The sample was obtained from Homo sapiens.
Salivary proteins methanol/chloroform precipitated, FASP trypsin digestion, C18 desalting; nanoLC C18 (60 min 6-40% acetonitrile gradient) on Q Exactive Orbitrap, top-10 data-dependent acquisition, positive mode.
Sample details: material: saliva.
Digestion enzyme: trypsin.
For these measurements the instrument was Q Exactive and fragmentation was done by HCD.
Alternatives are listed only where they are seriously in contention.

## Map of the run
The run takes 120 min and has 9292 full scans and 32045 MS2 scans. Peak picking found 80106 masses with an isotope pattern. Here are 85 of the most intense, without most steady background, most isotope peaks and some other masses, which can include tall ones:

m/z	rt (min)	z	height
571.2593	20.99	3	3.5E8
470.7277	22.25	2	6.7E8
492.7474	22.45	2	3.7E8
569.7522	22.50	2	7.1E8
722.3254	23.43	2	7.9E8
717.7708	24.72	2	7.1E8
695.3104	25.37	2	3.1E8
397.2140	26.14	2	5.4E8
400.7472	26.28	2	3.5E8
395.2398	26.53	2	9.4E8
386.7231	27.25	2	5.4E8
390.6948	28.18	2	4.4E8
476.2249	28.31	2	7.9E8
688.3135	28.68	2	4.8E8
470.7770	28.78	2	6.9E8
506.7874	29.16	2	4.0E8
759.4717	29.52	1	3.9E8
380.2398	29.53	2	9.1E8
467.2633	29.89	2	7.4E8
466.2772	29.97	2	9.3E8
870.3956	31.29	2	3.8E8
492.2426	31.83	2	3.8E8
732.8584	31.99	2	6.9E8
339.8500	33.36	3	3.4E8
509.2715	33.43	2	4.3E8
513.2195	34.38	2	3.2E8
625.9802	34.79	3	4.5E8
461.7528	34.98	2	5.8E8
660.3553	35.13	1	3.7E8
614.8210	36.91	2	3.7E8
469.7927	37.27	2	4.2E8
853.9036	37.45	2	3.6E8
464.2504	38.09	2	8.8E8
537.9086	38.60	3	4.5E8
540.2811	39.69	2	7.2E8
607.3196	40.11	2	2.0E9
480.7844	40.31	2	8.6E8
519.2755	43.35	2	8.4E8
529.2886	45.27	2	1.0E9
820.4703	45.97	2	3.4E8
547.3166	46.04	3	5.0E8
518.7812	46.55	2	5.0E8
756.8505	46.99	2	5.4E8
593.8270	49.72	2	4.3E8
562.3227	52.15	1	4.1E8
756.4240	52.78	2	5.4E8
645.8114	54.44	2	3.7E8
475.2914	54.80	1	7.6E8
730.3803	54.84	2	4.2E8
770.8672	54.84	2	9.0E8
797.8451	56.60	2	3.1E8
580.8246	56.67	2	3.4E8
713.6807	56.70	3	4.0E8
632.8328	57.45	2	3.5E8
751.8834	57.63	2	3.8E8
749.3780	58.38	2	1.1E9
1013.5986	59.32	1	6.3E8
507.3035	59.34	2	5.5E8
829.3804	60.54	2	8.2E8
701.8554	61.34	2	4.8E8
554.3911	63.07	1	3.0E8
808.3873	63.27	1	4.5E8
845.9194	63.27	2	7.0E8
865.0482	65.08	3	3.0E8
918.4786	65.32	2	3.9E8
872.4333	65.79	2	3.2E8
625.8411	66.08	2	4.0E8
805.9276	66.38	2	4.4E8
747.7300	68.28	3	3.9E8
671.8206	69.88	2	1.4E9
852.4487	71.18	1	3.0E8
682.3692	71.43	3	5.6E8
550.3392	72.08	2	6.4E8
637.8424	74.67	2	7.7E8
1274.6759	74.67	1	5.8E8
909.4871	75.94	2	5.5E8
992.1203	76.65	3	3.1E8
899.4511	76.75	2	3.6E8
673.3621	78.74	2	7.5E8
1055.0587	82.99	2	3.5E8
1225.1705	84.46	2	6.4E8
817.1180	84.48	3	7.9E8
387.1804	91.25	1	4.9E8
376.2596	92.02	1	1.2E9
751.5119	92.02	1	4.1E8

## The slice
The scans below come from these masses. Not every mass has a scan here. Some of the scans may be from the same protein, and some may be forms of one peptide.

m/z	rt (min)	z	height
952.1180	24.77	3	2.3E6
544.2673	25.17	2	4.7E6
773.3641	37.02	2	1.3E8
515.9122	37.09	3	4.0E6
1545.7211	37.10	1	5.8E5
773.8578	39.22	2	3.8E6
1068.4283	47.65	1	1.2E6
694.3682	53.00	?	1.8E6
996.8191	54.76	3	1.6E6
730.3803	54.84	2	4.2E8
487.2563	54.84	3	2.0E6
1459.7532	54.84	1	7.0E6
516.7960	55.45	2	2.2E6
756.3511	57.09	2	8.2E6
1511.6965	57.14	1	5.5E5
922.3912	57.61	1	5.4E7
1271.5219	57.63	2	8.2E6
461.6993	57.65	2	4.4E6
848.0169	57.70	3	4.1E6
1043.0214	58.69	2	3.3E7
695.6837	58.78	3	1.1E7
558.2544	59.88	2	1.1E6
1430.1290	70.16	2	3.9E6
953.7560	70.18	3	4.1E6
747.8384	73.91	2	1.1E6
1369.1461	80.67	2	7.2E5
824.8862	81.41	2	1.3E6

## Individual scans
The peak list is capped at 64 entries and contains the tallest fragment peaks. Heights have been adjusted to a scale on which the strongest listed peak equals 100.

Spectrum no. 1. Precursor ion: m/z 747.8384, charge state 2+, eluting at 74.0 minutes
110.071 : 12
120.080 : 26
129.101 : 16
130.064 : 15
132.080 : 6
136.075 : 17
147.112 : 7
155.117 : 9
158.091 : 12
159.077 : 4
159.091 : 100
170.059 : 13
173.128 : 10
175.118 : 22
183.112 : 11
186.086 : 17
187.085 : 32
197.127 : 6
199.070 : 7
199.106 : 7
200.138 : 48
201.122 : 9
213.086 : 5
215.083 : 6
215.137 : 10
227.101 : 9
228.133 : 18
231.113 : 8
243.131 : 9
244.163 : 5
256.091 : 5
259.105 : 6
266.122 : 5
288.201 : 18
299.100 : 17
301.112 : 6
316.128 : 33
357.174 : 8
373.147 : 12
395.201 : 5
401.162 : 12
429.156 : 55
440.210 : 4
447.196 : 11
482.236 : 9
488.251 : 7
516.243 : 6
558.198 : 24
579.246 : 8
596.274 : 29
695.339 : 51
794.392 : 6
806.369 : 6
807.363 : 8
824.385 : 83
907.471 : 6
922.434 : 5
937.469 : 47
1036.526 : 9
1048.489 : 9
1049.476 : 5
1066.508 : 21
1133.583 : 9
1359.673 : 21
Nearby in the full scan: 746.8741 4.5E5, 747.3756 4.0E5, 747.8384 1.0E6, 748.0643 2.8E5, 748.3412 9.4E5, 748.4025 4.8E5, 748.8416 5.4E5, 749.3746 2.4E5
Peptide call: C[Pyro-carbamidomethyl]VWEIEVNSGYR [70%]
Source protein: Scavenger receptor cysteine-rich domain-containing protein DMBT1 (DMBT1, Q9UGM3), if the peptide is right
Peak annotations: 136.075 = immonium Y; 158.091 = y1-NH3; 159.091 = immonium W; 175.118 = y1; 215.083 = a2; 215.137 = internal EI-CO; 243.131 = internal EI; 316.128 = internal WE; 395.201 = y3; 401.162 = a3; 429.156 = b3; 482.236 = y4; 558.198 = b4; 579.246 = y5-NH3; 596.274 = y5; 695.339 = y6; 806.369 = y7-H2O; 807.363 = y7-NH3; 824.385 = y7; 937.469 = y8; 1048.489 = y9-H2O; 1049.476 = y9-NH3; 1066.508 = y9

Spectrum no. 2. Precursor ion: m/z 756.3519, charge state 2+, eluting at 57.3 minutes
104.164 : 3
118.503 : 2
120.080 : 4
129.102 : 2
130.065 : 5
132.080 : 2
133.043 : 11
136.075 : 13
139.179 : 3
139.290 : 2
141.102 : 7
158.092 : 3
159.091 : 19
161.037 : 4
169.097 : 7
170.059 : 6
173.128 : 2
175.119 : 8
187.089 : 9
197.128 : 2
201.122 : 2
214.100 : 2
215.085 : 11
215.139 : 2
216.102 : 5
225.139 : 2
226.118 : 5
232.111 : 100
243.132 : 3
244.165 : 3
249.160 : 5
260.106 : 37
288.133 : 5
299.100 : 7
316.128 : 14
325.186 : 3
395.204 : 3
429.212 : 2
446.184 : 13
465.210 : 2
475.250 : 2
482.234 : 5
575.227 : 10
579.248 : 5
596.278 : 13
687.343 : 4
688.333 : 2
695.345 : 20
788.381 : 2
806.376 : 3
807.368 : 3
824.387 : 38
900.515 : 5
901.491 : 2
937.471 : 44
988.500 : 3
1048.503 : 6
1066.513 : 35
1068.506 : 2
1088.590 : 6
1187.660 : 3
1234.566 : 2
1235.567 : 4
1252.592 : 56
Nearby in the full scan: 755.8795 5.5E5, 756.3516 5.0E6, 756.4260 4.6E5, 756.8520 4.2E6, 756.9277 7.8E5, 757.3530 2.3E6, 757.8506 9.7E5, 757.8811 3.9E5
Peptide call: C[Carbamidomethyl]VWEIEVNSGYR [99%]
Source protein: Scavenger receptor cysteine-rich domain-containing protein DMBT1 (DMBT1, Q9UGM3)
Peak annotations: 133.043 = a1; 136.075 = immonium Y; 158.092 = y1-NH3; 159.091 = immonium W; 175.119 = y1; 215.139 = internal EI-CO; 232.111 = a2; 243.132 = internal EI; 260.106 = b2; 288.133 = internal WE-CO; 316.128 = internal WE; 395.204 = y3; 429.212 = internal WEI; 446.184 = b3; 465.210 = y4-NH3; 482.234 = y4; 575.227 = b4; 579.248 = y5-NH3; 596.278 = y5; 695.345 = y6; 806.376 = y7-H2O; 807.368 = y7-NH3; 824.387 = y7; 937.471 = y8; 1048.503 = y9-H2O; 1066.513 = y9; 1235.567 = y10-NH3; 1252.592 = y10
Likely interfering peptide: VPQVSTPTLVEVSR (2+, m/z 756.42): 197.128 = b2; 325.186 = b3; 900.515 = y8; 1088.590 = y10; 1187.660 = y11

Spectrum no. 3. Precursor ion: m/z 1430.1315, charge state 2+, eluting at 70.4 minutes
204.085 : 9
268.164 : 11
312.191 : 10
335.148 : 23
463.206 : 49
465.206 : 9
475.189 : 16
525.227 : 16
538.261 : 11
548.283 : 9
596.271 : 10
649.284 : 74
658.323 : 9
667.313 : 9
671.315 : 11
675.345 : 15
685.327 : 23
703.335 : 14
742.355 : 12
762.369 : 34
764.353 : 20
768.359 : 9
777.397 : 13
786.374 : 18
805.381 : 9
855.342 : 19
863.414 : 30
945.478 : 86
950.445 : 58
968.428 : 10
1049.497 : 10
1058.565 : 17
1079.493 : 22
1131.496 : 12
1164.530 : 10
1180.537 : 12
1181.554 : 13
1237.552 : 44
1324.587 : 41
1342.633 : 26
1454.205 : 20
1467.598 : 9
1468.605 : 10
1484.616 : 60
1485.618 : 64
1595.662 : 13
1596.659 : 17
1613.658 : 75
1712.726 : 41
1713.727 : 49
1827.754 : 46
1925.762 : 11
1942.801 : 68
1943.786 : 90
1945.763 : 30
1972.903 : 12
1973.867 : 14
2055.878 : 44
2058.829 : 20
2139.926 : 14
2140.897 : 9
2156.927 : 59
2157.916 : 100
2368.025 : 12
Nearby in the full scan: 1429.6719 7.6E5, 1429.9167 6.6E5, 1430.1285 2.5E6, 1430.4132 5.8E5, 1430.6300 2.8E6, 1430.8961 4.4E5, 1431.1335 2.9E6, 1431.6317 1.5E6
Peptide call: FGSGSGPITLDDVEC[Carbamidomethyl]SGTESTLWQC[Carbamidomethyl]R [99%]
Source protein: Scavenger receptor cysteine-rich domain-containing protein DMBT1 (DMBT1, Q9UGM3)
Peak annotations: 268.164 = internal GPI; 312.191 = internal PIT; 335.148 = y2; 463.206 = y3; 475.189 = b6-H2O; 649.284 = y4; 675.345 = a8; 685.327 = b8-H2O; 703.335 = b8; 762.369 = y5; 786.374 = b9-H2O; 863.414 = y6; 950.445 = y7; 1079.493 = y8; 1180.537 = y9; 1237.552 = y10; 1324.587 = y11; 1467.598 = y12-NH3; 1468.605 = y12-NH3 M+1; 1484.616 = y12; 1485.618 = y12 M+1; 1595.662 = y13-H2O; 1596.659 = y13-H2O M+1; 1613.658 = y13; 1712.726 = y14; 1713.727 = y14 M+1; 1827.754 = y15; 1925.762 = y16-NH3; 2055.878 = y17; 2156.927 = y18; 2157.916 = y18 M+1

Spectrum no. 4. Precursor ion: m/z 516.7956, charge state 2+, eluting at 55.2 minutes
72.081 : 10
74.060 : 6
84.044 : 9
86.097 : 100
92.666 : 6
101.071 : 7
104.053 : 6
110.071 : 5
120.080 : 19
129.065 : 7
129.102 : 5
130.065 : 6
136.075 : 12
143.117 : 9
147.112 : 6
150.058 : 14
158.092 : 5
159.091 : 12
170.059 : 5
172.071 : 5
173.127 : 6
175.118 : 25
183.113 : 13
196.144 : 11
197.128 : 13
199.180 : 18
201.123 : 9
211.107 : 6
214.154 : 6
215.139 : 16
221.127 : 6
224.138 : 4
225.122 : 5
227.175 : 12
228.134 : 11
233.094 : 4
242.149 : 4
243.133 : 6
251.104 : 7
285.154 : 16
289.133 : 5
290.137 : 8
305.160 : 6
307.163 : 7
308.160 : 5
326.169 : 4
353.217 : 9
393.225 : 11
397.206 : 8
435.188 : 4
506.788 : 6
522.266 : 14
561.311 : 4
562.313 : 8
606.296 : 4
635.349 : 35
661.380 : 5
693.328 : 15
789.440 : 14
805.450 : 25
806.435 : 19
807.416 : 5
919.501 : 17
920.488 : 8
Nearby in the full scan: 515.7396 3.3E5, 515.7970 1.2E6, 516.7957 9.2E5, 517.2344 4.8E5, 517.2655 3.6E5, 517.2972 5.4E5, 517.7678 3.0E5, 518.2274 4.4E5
Peptide call: INGIIEAFR [99%]
Source protein: Cornulin (CRNN, Q9UBG3)
Peak annotations: 84.044 = immonium E-H2O; 86.097 = immonium L/I; 120.080 = immonium F; 158.092 = y1-NH3; 172.071 = internal NG; 175.118 = y1; 199.180 = internal II-CO; 211.107 = b2-NH3; 215.139 = internal IE-CO; 225.122 = internal IE-H2O; 227.175 = internal II; 228.134 = b2; 243.133 = internal IE; 285.154 = b3; 305.160 = y2-NH3; 393.225 = y3; 522.266 = y4; 635.349 = y5; 805.450 = y7; 919.501 = y8

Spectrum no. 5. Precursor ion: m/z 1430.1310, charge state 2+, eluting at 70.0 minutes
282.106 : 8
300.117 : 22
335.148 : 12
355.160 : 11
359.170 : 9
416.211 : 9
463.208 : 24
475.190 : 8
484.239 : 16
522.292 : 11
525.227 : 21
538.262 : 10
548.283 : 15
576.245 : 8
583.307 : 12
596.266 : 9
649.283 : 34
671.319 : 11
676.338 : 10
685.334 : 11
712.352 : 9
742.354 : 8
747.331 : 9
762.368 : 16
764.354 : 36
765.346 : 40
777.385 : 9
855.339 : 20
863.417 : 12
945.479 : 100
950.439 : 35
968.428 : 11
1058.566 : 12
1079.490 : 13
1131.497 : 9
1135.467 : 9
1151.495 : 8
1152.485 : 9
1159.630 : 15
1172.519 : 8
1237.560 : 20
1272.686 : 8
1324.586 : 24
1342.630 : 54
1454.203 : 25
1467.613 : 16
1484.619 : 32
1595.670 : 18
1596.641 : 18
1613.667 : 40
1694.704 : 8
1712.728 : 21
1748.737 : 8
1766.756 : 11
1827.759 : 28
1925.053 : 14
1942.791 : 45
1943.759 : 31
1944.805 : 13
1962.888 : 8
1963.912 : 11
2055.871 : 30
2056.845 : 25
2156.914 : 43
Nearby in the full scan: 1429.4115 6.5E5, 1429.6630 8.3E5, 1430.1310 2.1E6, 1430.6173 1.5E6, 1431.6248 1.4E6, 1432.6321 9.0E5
Same precursor as scan 3 and at about the same time. The peaks in common include that scan's y10, y11, y12, y13, y14, y15, y17 and y18.
Peptide call: FGSGSGPITLDDVEC[Carbamidomethyl]SGTESTLWQC[Carbamidomethyl]R [99%]
Source protein: Scavenger receptor cysteine-rich domain-containing protein DMBT1 (DMBT1, Q9UGM3)
Peak annotations: 335.148 = y2; 463.208 = y3; 475.190 = b6-H2O; 649.283 = y4; 685.334 = b8-H2O; 762.368 = y5; 863.417 = y6; 950.439 = y7; 1079.490 = y8; 1237.560 = y10; 1324.586 = y11; 1484.619 = y12; 1596.641 = y13-NH3; 1613.667 = y13; 1694.704 = y14-H2O; 1712.728 = y14; 1827.759 = y15; 1942.791 = y16; 2055.871 = y17; 2156.914 = y18

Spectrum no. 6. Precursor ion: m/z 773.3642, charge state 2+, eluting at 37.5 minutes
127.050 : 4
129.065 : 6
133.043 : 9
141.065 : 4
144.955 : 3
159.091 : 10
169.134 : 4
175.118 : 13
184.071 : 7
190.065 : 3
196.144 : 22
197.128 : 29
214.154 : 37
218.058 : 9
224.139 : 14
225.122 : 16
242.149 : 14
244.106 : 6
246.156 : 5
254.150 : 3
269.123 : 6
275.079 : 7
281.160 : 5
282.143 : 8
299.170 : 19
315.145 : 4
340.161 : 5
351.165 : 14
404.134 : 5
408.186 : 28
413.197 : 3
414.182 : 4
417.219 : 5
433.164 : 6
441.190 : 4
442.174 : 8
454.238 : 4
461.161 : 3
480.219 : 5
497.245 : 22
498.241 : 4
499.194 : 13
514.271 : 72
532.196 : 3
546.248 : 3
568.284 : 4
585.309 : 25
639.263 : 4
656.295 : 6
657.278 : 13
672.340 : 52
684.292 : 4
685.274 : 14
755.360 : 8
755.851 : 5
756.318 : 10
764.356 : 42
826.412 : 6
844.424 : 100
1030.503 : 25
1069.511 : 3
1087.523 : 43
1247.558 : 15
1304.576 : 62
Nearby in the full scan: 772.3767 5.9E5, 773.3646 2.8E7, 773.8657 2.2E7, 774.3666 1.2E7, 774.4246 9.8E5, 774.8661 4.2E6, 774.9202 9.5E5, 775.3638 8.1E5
Peptide call: QLGC[Carbamidomethyl]GWATSAPGNAR [99%]
Source protein: Scavenger receptor cysteine-rich domain-containing protein DMBT1 (DMBT1, Q9UGM3)
Peak annotations: 133.043 = immonium C(cam); 159.091 = immonium W; 175.118 = y1; 190.065 = internal GC[Carbamidomethyl]-CO; 214.154 = a2; 218.058 = internal GC[Carbamidomethyl]; 224.139 = b2-H2O; 225.122 = b2-NH3; 242.149 = b2; 244.106 = internal GW; 246.156 = y2; 269.123 = internal PGN; 275.079 = internal GC[Carbamidomethyl]G; 281.160 = b3-H2O; 282.143 = b3-NH3; 299.170 = b3; 315.145 = internal GWA; 340.161 = internal APGN; 404.134 = internal C[Carbamidomethyl]GW; 417.219 = y4; 441.190 = b4-H2O; 442.174 = b4-NH3; 461.161 = internal GC[Carbamidomethyl]GW; 497.245 = y5-NH3; 499.194 = b5-NH3; 514.271 = y5; 568.284 = y6-NH3; 585.309 = y6; 672.340 = y7; 684.292 = b6-H2O; 685.274 = b6-NH3; 756.318 = b7-NH3; 764.356 = parent-H2O 2+; 826.412 = y9-H2O; 844.424 = y9; 1030.503 = y10; 1069.511 = y11-H2O; 1087.523 = y11; 1247.558 = y12; 1304.576 = y13

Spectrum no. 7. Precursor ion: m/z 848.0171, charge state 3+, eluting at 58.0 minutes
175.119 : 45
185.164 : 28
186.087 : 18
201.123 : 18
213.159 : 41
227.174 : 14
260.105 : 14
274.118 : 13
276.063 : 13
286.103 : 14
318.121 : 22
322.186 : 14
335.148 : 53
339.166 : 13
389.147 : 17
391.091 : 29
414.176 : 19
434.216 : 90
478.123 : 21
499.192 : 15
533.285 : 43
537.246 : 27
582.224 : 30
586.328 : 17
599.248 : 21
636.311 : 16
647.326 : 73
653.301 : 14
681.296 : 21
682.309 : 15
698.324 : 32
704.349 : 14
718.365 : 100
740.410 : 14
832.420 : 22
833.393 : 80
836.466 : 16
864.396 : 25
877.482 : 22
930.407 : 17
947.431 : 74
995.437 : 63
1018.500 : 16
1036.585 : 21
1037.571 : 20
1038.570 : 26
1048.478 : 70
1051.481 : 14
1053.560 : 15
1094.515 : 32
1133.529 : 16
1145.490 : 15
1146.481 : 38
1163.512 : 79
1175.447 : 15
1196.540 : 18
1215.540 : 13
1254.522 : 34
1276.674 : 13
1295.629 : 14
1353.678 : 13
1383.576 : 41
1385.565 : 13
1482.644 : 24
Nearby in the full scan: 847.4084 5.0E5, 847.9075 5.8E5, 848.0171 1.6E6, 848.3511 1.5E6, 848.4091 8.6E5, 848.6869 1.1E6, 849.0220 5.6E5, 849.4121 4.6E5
Peptide call: QGSWGTVC[Carbamidomethyl]DDSWDTNDANVVC[Carbamidomethyl]R [99%]
Source protein: Scavenger receptor cysteine-rich domain-containing protein DMBT1 (DMBT1, Q9UGM3)
Peak annotations: 175.119 = y1; 186.087 = b2; 201.123 = internal TV; 260.105 = internal VC[Carbamidomethyl]; 274.118 = internal SW; 276.063 = internal C[Carbamidomethyl]D; 318.121 = y2-NH3; 335.148 = y2; 389.147 = internal DSW; 391.091 = internal C[Carbamidomethyl]DD; 434.216 = y3; 478.123 = internal C[Carbamidomethyl]DDS; 499.192 = b5-NH3; 533.285 = y4; 647.326 = y5; 698.324 = b7-H2O; 718.365 = y6; 833.393 = y7; 930.407 = y8-NH3; 947.431 = y8; 1048.478 = y9; 1145.490 = y10-H2O; 1146.481 = y10-NH3; 1163.512 = y10; 1175.447 = b11-H2O

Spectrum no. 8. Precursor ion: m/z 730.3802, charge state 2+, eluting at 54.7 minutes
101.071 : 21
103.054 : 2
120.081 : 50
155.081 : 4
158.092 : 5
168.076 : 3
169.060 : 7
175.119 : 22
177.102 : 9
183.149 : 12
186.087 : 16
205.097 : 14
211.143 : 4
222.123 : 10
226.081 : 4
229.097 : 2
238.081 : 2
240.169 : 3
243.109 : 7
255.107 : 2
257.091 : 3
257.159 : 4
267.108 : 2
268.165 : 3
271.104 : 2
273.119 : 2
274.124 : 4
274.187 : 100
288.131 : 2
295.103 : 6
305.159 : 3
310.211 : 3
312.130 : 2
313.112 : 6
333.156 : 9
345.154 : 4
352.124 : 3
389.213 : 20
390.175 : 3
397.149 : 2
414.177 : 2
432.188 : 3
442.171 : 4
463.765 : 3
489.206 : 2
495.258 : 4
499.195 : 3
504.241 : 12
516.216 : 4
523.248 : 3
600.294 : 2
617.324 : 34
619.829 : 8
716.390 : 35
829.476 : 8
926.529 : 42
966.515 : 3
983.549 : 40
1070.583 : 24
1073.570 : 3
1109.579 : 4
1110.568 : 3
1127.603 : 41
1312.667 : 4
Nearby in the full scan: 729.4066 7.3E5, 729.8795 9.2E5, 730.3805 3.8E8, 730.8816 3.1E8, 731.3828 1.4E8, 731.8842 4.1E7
Peptide call: FGQGSGPIVLDDVR [99%]
Source protein: Scavenger receptor cysteine-rich domain-containing protein DMBT1 (DMBT1, Q9UGM3)
Peak annotations: 101.071 = immonium Q; 120.081 = immonium F; 155.081 = internal GP; 158.092 = y1-NH3; 175.119 = y1; 177.102 = a2; 183.149 = internal PI-CO; 186.087 = internal GQ; 205.097 = b2; 211.143 = internal PI; 243.109 = internal GQG; 255.107 = internal QGS-H2O; 257.159 = y2-NH3; 268.165 = internal GPI; 273.119 = internal QGS; 274.187 = y2; 305.159 = a3; 310.211 = internal PIV; 333.156 = b3; 389.213 = y3; 390.175 = b4; 463.765 = y8 2+; 504.241 = y4; 516.216 = b6-H2O; 600.294 = y5-NH3; 617.324 = y5; 716.390 = y6; 829.476 = y7; 926.529 = y8; 966.515 = y9-NH3; 983.549 = y9; 1070.583 = y10; 1110.568 = y11-NH3; 1127.603 = y11

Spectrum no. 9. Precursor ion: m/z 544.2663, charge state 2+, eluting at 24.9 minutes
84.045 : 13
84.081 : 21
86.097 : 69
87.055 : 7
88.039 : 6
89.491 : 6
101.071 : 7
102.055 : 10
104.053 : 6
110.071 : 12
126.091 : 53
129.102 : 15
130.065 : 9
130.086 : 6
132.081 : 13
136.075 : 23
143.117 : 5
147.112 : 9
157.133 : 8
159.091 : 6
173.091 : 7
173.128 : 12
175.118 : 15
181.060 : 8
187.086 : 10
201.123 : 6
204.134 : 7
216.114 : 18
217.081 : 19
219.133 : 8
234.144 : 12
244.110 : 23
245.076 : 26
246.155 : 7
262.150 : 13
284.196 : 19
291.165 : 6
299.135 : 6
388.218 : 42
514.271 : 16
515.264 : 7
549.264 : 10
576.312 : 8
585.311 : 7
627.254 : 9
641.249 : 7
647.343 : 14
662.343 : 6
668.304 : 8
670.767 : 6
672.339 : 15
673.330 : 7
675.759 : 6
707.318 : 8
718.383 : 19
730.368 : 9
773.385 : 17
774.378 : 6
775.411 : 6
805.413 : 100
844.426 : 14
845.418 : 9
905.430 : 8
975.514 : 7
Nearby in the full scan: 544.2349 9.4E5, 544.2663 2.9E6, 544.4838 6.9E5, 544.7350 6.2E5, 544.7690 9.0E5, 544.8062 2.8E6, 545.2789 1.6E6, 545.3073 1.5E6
Relative to scan 6, this peptide measures about 458.20 Da lighter. Recurring here: scan 6's y1, y2, y5, y6, y7 and y9.
Peptide call: GWATSAPGNAR [99%]
Source protein: Scavenger receptor cysteine-rich domain-containing protein DMBT1 (DMBT1, Q9UGM3)
Peak annotations: 87.055 = immonium N; 159.091 = immonium W; 175.118 = y1; 216.114 = a2; 244.110 = b2; 246.155 = y2; 514.271 = y5; 585.311 = y6; 672.339 = y7; 773.385 = y8; 844.426 = y9

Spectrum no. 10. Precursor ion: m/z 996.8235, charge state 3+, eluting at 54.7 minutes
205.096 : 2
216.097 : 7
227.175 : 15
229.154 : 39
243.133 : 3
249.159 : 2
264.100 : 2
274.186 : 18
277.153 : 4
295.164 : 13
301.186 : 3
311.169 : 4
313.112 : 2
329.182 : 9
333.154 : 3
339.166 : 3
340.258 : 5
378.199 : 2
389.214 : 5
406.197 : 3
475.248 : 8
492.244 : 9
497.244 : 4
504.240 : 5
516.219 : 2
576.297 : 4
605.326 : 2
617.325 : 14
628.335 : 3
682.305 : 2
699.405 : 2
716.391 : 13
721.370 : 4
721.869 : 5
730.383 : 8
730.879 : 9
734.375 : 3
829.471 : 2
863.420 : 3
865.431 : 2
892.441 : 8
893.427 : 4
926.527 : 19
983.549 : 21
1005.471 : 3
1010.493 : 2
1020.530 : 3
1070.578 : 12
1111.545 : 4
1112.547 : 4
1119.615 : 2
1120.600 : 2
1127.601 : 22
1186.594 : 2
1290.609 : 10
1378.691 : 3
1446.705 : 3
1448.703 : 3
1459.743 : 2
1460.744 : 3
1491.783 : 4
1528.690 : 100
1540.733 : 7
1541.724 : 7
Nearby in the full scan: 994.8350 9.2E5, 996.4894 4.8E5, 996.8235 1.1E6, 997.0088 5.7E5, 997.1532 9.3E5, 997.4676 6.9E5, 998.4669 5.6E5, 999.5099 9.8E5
Peptide call: QLGC[Carbamidomethyl]GWATSAPGNARFGQGSGPIVLDDVR isolated at M+2 [70%]; alternatively Q[Deamidated]LGC[Carbamidomethyl]GWATSAPGNARFGQGSGPIVLDDVR isolated at M+1 [10%]; alternatively QLGC[Carbamidomethyl]GWATSAPGN[Deamidated]ARFGQGSGPIVLDDVR isolated at M+1 [5%]
The 1 Da shift has two readings: isotope or deamidation.
Source protein: Scavenger receptor cysteine-rich domain-containing protein DMBT1 (DMBT1, Q9UGM3)
Peak annotations under the best match: 274.186 = y2; 333.154 = internal FGQ; 389.214 = y3; 504.240 = y4; 516.219 = b5; 617.325 = y5; 628.335 = y12 2+; 716.391 = y6; 721.370 = y14-H2O 2+; 721.869 = y14-NH3 2+; 730.383 = y14 2+; 730.879 = y14 2+ M+1; 829.471 = y7; 892.441 = y17-NH3 2+; 926.527 = y8; 983.549 = y9; 1070.578 = y10; 1127.601 = y11; 1290.609 = b26-H2O 2+; 1459.743 = y14; 1460.744 = y14 M+1

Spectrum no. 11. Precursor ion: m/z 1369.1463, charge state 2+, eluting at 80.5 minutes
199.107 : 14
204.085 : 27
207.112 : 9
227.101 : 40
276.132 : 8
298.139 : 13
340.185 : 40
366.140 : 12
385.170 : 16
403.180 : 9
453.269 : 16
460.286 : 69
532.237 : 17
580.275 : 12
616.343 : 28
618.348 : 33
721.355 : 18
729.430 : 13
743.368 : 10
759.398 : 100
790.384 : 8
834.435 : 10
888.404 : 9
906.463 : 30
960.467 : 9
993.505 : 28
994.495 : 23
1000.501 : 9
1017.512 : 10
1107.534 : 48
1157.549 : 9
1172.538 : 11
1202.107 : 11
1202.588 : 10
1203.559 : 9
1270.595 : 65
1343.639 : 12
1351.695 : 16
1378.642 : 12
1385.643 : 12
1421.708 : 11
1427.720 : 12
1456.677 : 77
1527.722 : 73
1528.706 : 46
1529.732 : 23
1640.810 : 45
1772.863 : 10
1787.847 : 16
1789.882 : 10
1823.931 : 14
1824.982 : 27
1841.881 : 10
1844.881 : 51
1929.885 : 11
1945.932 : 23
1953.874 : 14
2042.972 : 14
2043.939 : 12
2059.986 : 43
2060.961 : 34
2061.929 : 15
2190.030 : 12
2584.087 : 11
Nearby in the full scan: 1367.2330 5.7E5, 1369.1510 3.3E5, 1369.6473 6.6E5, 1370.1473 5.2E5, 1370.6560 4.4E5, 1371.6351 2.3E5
Peptide call: SDISFQNTGFLAWYNSFPSDATLR [99%]
Source protein: Scavenger receptor cysteine-rich domain-containing protein DMBT1 (DMBT1, Q9UGM3)
Peak annotations: 276.132 = internal FQ; 298.139 = b3-H2O; 385.170 = b4-H2O; 403.180 = b4; 460.286 = y4; 532.237 = b5-H2O; 759.398 = y7; 906.463 = y8; 993.505 = y9; 1107.534 = y10; 1202.588 = y21-H2O 2+; 1270.595 = y11; 1456.677 = y12; 1527.722 = y13; 1640.810 = y14; 1787.847 = y15; 1844.881 = y16; 1945.932 = y17; 2042.972 = y18-NH3; 2059.986 = y18

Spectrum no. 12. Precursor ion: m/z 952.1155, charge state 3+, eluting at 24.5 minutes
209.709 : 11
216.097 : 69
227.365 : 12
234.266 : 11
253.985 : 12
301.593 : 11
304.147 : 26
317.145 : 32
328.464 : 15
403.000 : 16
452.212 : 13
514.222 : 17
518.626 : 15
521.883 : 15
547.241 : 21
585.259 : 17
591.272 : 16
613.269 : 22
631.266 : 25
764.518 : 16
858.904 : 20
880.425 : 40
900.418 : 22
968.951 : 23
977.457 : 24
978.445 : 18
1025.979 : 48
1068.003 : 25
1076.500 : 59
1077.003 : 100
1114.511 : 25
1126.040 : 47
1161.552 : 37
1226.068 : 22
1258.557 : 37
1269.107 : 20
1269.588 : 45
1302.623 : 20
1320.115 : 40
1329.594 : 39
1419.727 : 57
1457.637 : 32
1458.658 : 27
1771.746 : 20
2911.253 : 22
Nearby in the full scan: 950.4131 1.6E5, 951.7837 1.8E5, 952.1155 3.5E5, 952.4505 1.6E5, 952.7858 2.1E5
Peptide call: SQTSQAVTGGHTQIQAGSHTETVEQDR isolated at M+1 [85%]
Source protein: Cornulin (CRNN, Q9UBG3)
Peak annotations: 216.097 = b2; 317.145 = b3; 514.222 = b5-H2O; 547.241 = y4; 585.259 = b6-H2O; 900.418 = y16 2+; 968.951 = y17 2+; 977.457 = y8; 1025.979 = y19 2+; 1068.003 = y20-NH3 2+; 1076.500 = y20 2+; 1077.003 = y20 2+ M+1; 1114.511 = y9; 1126.040 = y21 2+; 1161.552 = y22 2+; 1258.557 = y11; 1269.107 = y24 2+; 1329.594 = y12; 1457.637 = y13

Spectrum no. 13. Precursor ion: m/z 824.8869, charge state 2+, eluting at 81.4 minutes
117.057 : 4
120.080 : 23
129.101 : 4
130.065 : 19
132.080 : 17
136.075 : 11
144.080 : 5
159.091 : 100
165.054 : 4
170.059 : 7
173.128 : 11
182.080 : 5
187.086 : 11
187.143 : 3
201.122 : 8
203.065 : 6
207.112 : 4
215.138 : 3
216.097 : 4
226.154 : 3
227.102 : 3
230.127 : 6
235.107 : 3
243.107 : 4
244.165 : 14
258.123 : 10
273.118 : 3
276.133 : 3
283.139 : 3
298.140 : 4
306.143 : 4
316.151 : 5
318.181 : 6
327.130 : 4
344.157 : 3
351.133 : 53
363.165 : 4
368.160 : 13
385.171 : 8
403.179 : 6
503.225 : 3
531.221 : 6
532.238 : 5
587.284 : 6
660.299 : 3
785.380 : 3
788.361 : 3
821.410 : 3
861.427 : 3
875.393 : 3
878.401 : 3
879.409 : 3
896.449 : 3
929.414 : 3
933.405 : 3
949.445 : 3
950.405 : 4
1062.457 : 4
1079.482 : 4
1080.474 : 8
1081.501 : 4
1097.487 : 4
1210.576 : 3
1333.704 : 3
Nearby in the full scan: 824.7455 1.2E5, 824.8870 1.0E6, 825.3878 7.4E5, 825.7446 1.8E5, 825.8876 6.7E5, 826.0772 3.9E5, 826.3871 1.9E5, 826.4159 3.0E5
Against scan 11, this peptide measures about 1088.52 Da lighter. The peaks in common include scan 11's b4. Moved by the same mass: scan 11's y11 to 182.080 (y1 here), y12 to 368.160 (y2 here).
Peptide call: SDISFQNTGFLAWY [99%]
Source protein: Scavenger receptor cysteine-rich domain-containing protein DMBT1 (DMBT1, Q9UGM3)
Peak annotations: 120.080 = immonium F; 136.075 = immonium Y; 159.091 = immonium W; 173.128 = internal IS-CO; 182.080 = y1; 201.122 = internal IS; 203.065 = b2; 207.112 = internal SF-CO; 216.097 = internal NT; 230.127 = internal AW-CO; 235.107 = internal SF; 243.107 = internal QN; 258.123 = internal AW; 273.118 = internal NTG; 276.133 = internal FQ; 298.140 = b3-H2O; 306.143 = internal TGF; 316.151 = b3; 318.181 = internal GFL; 344.157 = internal QNT; 363.165 = internal SFQ; 368.160 = y2; 385.171 = b4-H2O; 403.179 = b4; 532.238 = b5-H2O; 660.299 = b6-H2O; 875.393 = b8-H2O; 933.405 = b9-NH3; 950.405 = b9; 1079.482 = b10-H2O; 1080.474 = b10-NH3; 1081.501 = y9-H2O; 1097.487 = b10; 1210.576 = b11

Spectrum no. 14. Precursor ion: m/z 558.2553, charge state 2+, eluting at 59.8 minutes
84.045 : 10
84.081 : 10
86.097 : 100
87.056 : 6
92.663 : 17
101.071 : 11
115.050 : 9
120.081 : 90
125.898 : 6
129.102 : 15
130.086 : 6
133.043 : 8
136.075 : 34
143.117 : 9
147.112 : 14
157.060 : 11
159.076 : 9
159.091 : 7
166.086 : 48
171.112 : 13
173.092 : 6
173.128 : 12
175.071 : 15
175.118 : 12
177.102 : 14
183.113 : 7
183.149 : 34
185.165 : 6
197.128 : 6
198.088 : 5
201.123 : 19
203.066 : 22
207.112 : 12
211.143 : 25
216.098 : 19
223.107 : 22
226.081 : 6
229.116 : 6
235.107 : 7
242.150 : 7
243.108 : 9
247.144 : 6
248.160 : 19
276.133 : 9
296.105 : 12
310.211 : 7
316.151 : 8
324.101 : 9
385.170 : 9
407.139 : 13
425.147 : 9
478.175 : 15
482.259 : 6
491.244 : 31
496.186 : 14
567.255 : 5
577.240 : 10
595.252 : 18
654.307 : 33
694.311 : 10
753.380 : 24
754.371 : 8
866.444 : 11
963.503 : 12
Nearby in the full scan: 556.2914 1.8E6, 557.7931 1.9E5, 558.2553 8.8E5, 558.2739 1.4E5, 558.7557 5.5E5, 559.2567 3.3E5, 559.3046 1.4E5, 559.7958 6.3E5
Peptide call: SDISFQNTGF [45%]
Source protein: Scavenger receptor cysteine-rich domain-containing protein DMBT1 (DMBT1, Q9UGM3), if the peptide is right
Peak annotations: 84.045 = immonium Q-NH3; 86.097 = immonium L/I; 87.056 = immonium N; 101.071 = immonium Q; 120.081 = immonium F; 166.086 = y1; 175.071 = a2; 203.066 = b2; 223.107 = y2; 316.151 = b3; 385.170 = b4-H2O

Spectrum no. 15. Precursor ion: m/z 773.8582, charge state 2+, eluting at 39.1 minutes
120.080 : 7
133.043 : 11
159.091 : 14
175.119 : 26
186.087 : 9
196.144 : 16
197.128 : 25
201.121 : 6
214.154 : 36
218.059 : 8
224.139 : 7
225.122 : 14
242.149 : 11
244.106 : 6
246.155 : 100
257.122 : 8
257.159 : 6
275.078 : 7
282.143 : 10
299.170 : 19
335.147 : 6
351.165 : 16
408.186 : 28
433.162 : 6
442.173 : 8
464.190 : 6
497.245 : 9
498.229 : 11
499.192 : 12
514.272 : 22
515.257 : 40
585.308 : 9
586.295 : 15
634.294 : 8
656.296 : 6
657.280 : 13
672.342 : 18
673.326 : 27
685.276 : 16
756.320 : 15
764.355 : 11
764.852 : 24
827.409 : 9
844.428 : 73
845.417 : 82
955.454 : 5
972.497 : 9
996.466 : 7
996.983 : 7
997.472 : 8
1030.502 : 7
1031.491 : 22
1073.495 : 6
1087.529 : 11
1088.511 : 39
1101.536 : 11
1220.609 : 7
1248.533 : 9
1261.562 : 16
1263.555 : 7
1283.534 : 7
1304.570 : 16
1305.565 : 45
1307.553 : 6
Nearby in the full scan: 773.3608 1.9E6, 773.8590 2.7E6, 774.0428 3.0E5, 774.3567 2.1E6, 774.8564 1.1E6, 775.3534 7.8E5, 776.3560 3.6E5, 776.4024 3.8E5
Compared with scan 6, the neutral mass is about 0.99 Da heavier. Recurring here: scan 6's b2, b3, y1 and y2. Shifted by that mass: scan 6's y5 to 515.257, y6 to 586.295, y7 to 673.326, y9 to 845.417, y10 to 1031.491.
Peptide call: QLGC[Carbamidomethyl]GWATSAPGN[Deamidated]AR [98%]
Source protein: Scavenger receptor cysteine-rich domain-containing protein DMBT1 (DMBT1, Q9UGM3)
Peak annotations: 133.043 = immonium C(cam); 159.091 = immonium W; 175.119 = y1; 214.154 = a2; 218.059 = internal GC[Carbamidomethyl]; 224.139 = b2-H2O; 225.122 = b2-NH3; 242.149 = b2; 244.106 = internal GW; 246.155 = y2; 275.078 = internal GC[Carbamidomethyl]G; 282.143 = b3-NH3; 299.170 = b3; 442.173 = b4-NH3; 498.229 = y5-NH3; 499.192 = b5-NH3; 515.257 = y5; 586.295 = y6; 656.296 = y7-NH3; 673.326 = y7; 685.276 = b6-NH3; 756.320 = b7-NH3; 764.852 = parent-H2O 2+; 827.409 = y9-H2O; 845.417 = y9; 1031.491 = y10; 1088.511 = y11; 1248.533 = y12; 1283.534 = b13-H2O; 1305.565 = y13

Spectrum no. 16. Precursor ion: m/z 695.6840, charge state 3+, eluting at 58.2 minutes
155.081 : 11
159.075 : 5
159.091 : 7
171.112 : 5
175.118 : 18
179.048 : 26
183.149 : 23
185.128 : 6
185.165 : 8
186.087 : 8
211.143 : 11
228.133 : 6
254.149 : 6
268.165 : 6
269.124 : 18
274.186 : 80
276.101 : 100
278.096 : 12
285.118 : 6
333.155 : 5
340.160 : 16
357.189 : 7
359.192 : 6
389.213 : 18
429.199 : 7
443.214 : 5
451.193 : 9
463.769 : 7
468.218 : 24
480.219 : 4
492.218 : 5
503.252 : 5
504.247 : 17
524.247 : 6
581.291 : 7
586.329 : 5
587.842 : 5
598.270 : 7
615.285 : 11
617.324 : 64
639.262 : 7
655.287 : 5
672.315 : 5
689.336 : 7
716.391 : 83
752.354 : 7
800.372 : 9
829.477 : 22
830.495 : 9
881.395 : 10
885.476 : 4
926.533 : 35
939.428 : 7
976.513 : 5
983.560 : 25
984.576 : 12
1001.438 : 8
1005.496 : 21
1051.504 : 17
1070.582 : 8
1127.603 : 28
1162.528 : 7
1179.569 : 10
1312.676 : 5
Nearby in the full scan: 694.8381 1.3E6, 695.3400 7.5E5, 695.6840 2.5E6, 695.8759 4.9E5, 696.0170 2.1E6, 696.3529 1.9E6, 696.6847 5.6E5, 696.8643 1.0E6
Compared with scan 8, the neutral mass is about 625.28 Da heavier. The peaks in common include scan 8's y3, y5, y6, y7, y8, y8 2+, y10 and y11.
Peptide call: SAPGNAQFGQGSGPIVLDDVR [99%]
Source protein: Scavenger receptor cysteine-rich domain-containing protein DMBT1 (DMBT1, Q9UGM3)
Peak annotations: 155.081 = internal PG; 159.075 = b2; 175.118 = y1; 183.149 = internal PI-CO; 186.087 = internal NA; 211.143 = internal PI; 228.133 = a3; 268.165 = internal GPI; 269.124 = internal PGN; 274.186 = y2; 333.155 = internal QFG; 340.160 = internal APGN; 389.213 = y3; 443.214 = internal VLDD; 463.769 = y8 2+; 468.218 = internal PGNAQ; 480.219 = b6-H2O; 615.285 = internal PGNAQF; 617.324 = y5; 716.391 = y6; 829.477 = y7; 926.533 = y8; 1070.582 = y10; 1127.603 = y11; 1312.676 = y13

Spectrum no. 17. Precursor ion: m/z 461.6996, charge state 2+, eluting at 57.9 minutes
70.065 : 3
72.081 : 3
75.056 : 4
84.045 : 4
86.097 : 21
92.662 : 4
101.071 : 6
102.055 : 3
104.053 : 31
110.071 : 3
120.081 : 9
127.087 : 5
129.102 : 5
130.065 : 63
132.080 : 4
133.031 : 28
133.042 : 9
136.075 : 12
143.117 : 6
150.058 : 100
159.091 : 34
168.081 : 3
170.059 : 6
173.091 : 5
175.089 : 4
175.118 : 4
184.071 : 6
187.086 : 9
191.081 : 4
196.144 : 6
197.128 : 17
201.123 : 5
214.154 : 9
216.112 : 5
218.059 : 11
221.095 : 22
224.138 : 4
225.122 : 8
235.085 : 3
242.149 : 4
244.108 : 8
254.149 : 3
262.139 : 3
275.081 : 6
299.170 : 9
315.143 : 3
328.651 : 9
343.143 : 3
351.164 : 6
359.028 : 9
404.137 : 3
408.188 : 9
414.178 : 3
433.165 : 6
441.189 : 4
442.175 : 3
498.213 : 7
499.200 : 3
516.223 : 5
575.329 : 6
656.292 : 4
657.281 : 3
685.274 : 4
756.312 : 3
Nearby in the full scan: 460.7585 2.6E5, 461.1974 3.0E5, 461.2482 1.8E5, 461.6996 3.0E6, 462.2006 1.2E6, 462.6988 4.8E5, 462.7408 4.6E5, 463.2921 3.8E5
Peptide call: QLGC[Carbamidomethyl]GWAM [98%]
Source protein: Scavenger receptor cysteine-rich domain-containing protein DMBT1 (DMBT1, Q9UGM3)
Peak annotations: 84.045 = immonium Q-NH3; 86.097 = immonium L/I; 101.071 = a1; 104.053 = immonium M; 133.042 = immonium C(cam); 150.058 = y1; 159.091 = immonium W; 214.154 = a2; 216.112 = internal GW-CO; 218.059 = internal GC[Carbamidomethyl]; 221.095 = y2; 224.138 = b2-H2O; 225.122 = b2-NH3; 242.149 = b2; 244.108 = internal GW; 275.081 = internal GC[Carbamidomethyl]G; 299.170 = b3; 315.143 = internal GWA; 404.137 = internal C[Carbamidomethyl]GW; 441.189 = b4-H2O; 442.175 = b4-NH3; 498.213 = b5-H2O; 499.200 = b5-NH3; 516.223 = b5; 685.274 = b6-NH3; 756.312 = b7-NH3

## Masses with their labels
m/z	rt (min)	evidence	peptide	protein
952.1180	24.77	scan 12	SQTSQAVTGGHTQIQAGSHTETVEQDR isolated at M+1	CRNN
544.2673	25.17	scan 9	GWATSAPGNAR	DMBT1
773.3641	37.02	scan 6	QLGC[Carbamidomethyl]GWATSAPGNAR	DMBT1
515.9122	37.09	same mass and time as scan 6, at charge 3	QLGC[Carbamidomethyl]GWATSAPGNAR	DMBT1
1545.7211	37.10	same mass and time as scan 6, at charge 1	QLGC[Carbamidomethyl]GWATSAPGNAR	DMBT1
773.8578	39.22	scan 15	QLGC[Carbamidomethyl]GWATSAPGN[Deamidated]AR	DMBT1
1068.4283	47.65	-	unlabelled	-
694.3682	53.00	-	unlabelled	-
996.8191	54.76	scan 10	QLGC[Carbamidomethyl]GWATSAPGNARFGQGSGPIVLDDVR isolated at M+2 (uncertain)	DMBT1
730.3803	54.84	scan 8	FGQGSGPIVLDDVR	DMBT1
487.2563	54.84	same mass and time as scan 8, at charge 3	FGQGSGPIVLDDVR	DMBT1
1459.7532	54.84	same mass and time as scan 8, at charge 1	FGQGSGPIVLDDVR	DMBT1
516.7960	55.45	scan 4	INGIIEAFR	CRNN
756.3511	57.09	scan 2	C[Carbamidomethyl]VWEIEVNSGYR	DMBT1
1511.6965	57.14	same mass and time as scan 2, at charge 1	C[Carbamidomethyl]VWEIEVNSGYR	DMBT1
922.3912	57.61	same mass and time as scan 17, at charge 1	QLGC[Carbamidomethyl]GWAM	DMBT1
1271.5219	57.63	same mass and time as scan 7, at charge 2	QGSWGTVC[Carbamidomethyl]DDSWDTNDANVVC[Carbamidomethyl]R	DMBT1
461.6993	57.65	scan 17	QLGC[Carbamidomethyl]GWAM	DMBT1
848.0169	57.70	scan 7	QGSWGTVC[Carbamidomethyl]DDSWDTNDANVVC[Carbamidomethyl]R	DMBT1
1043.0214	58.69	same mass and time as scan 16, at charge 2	SAPGNAQFGQGSGPIVLDDVR	DMBT1
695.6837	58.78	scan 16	SAPGNAQFGQGSGPIVLDDVR	DMBT1
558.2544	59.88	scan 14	SDISFQNTGF (only a guess)	DMBT1, if the peptide is right
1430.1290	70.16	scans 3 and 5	FGSGSGPITLDDVEC[Carbamidomethyl]SGTESTLWQC[Carbamidomethyl]R	DMBT1
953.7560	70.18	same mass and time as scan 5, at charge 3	FGSGSGPITLDDVEC[Carbamidomethyl]SGTESTLWQC[Carbamidomethyl]R	DMBT1
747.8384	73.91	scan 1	C[Pyro-carbamidomethyl]VWEIEVNSGYR (uncertain)	DMBT1, if the peptide is right
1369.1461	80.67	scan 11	SDISFQNTGFLAWYNSFPSDATLR	DMBT1
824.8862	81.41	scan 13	SDISFQNTGFLAWY	DMBT1

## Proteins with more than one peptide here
- Scans 2, 3, 5, 6, 7, 8, 9, 10, 11, 13, 15, 16 and 17: 11 peptides of Scavenger receptor cysteine-rich domain-containing protein DMBT1 (DMBT1, Q9UGM3). These scans cover residues 142-149, 282-302, 403-431, 1011-1032, 1792-1803, 1861-1884 and 1941-1966 of its 2413 residues. Scans 1 and 14 may belong here too.
- Scans 4 and 12: 2 peptides of Cornulin (CRNN, Q9UBG3). These scans cover residues 8-16 and 336-362 of its 495 residues.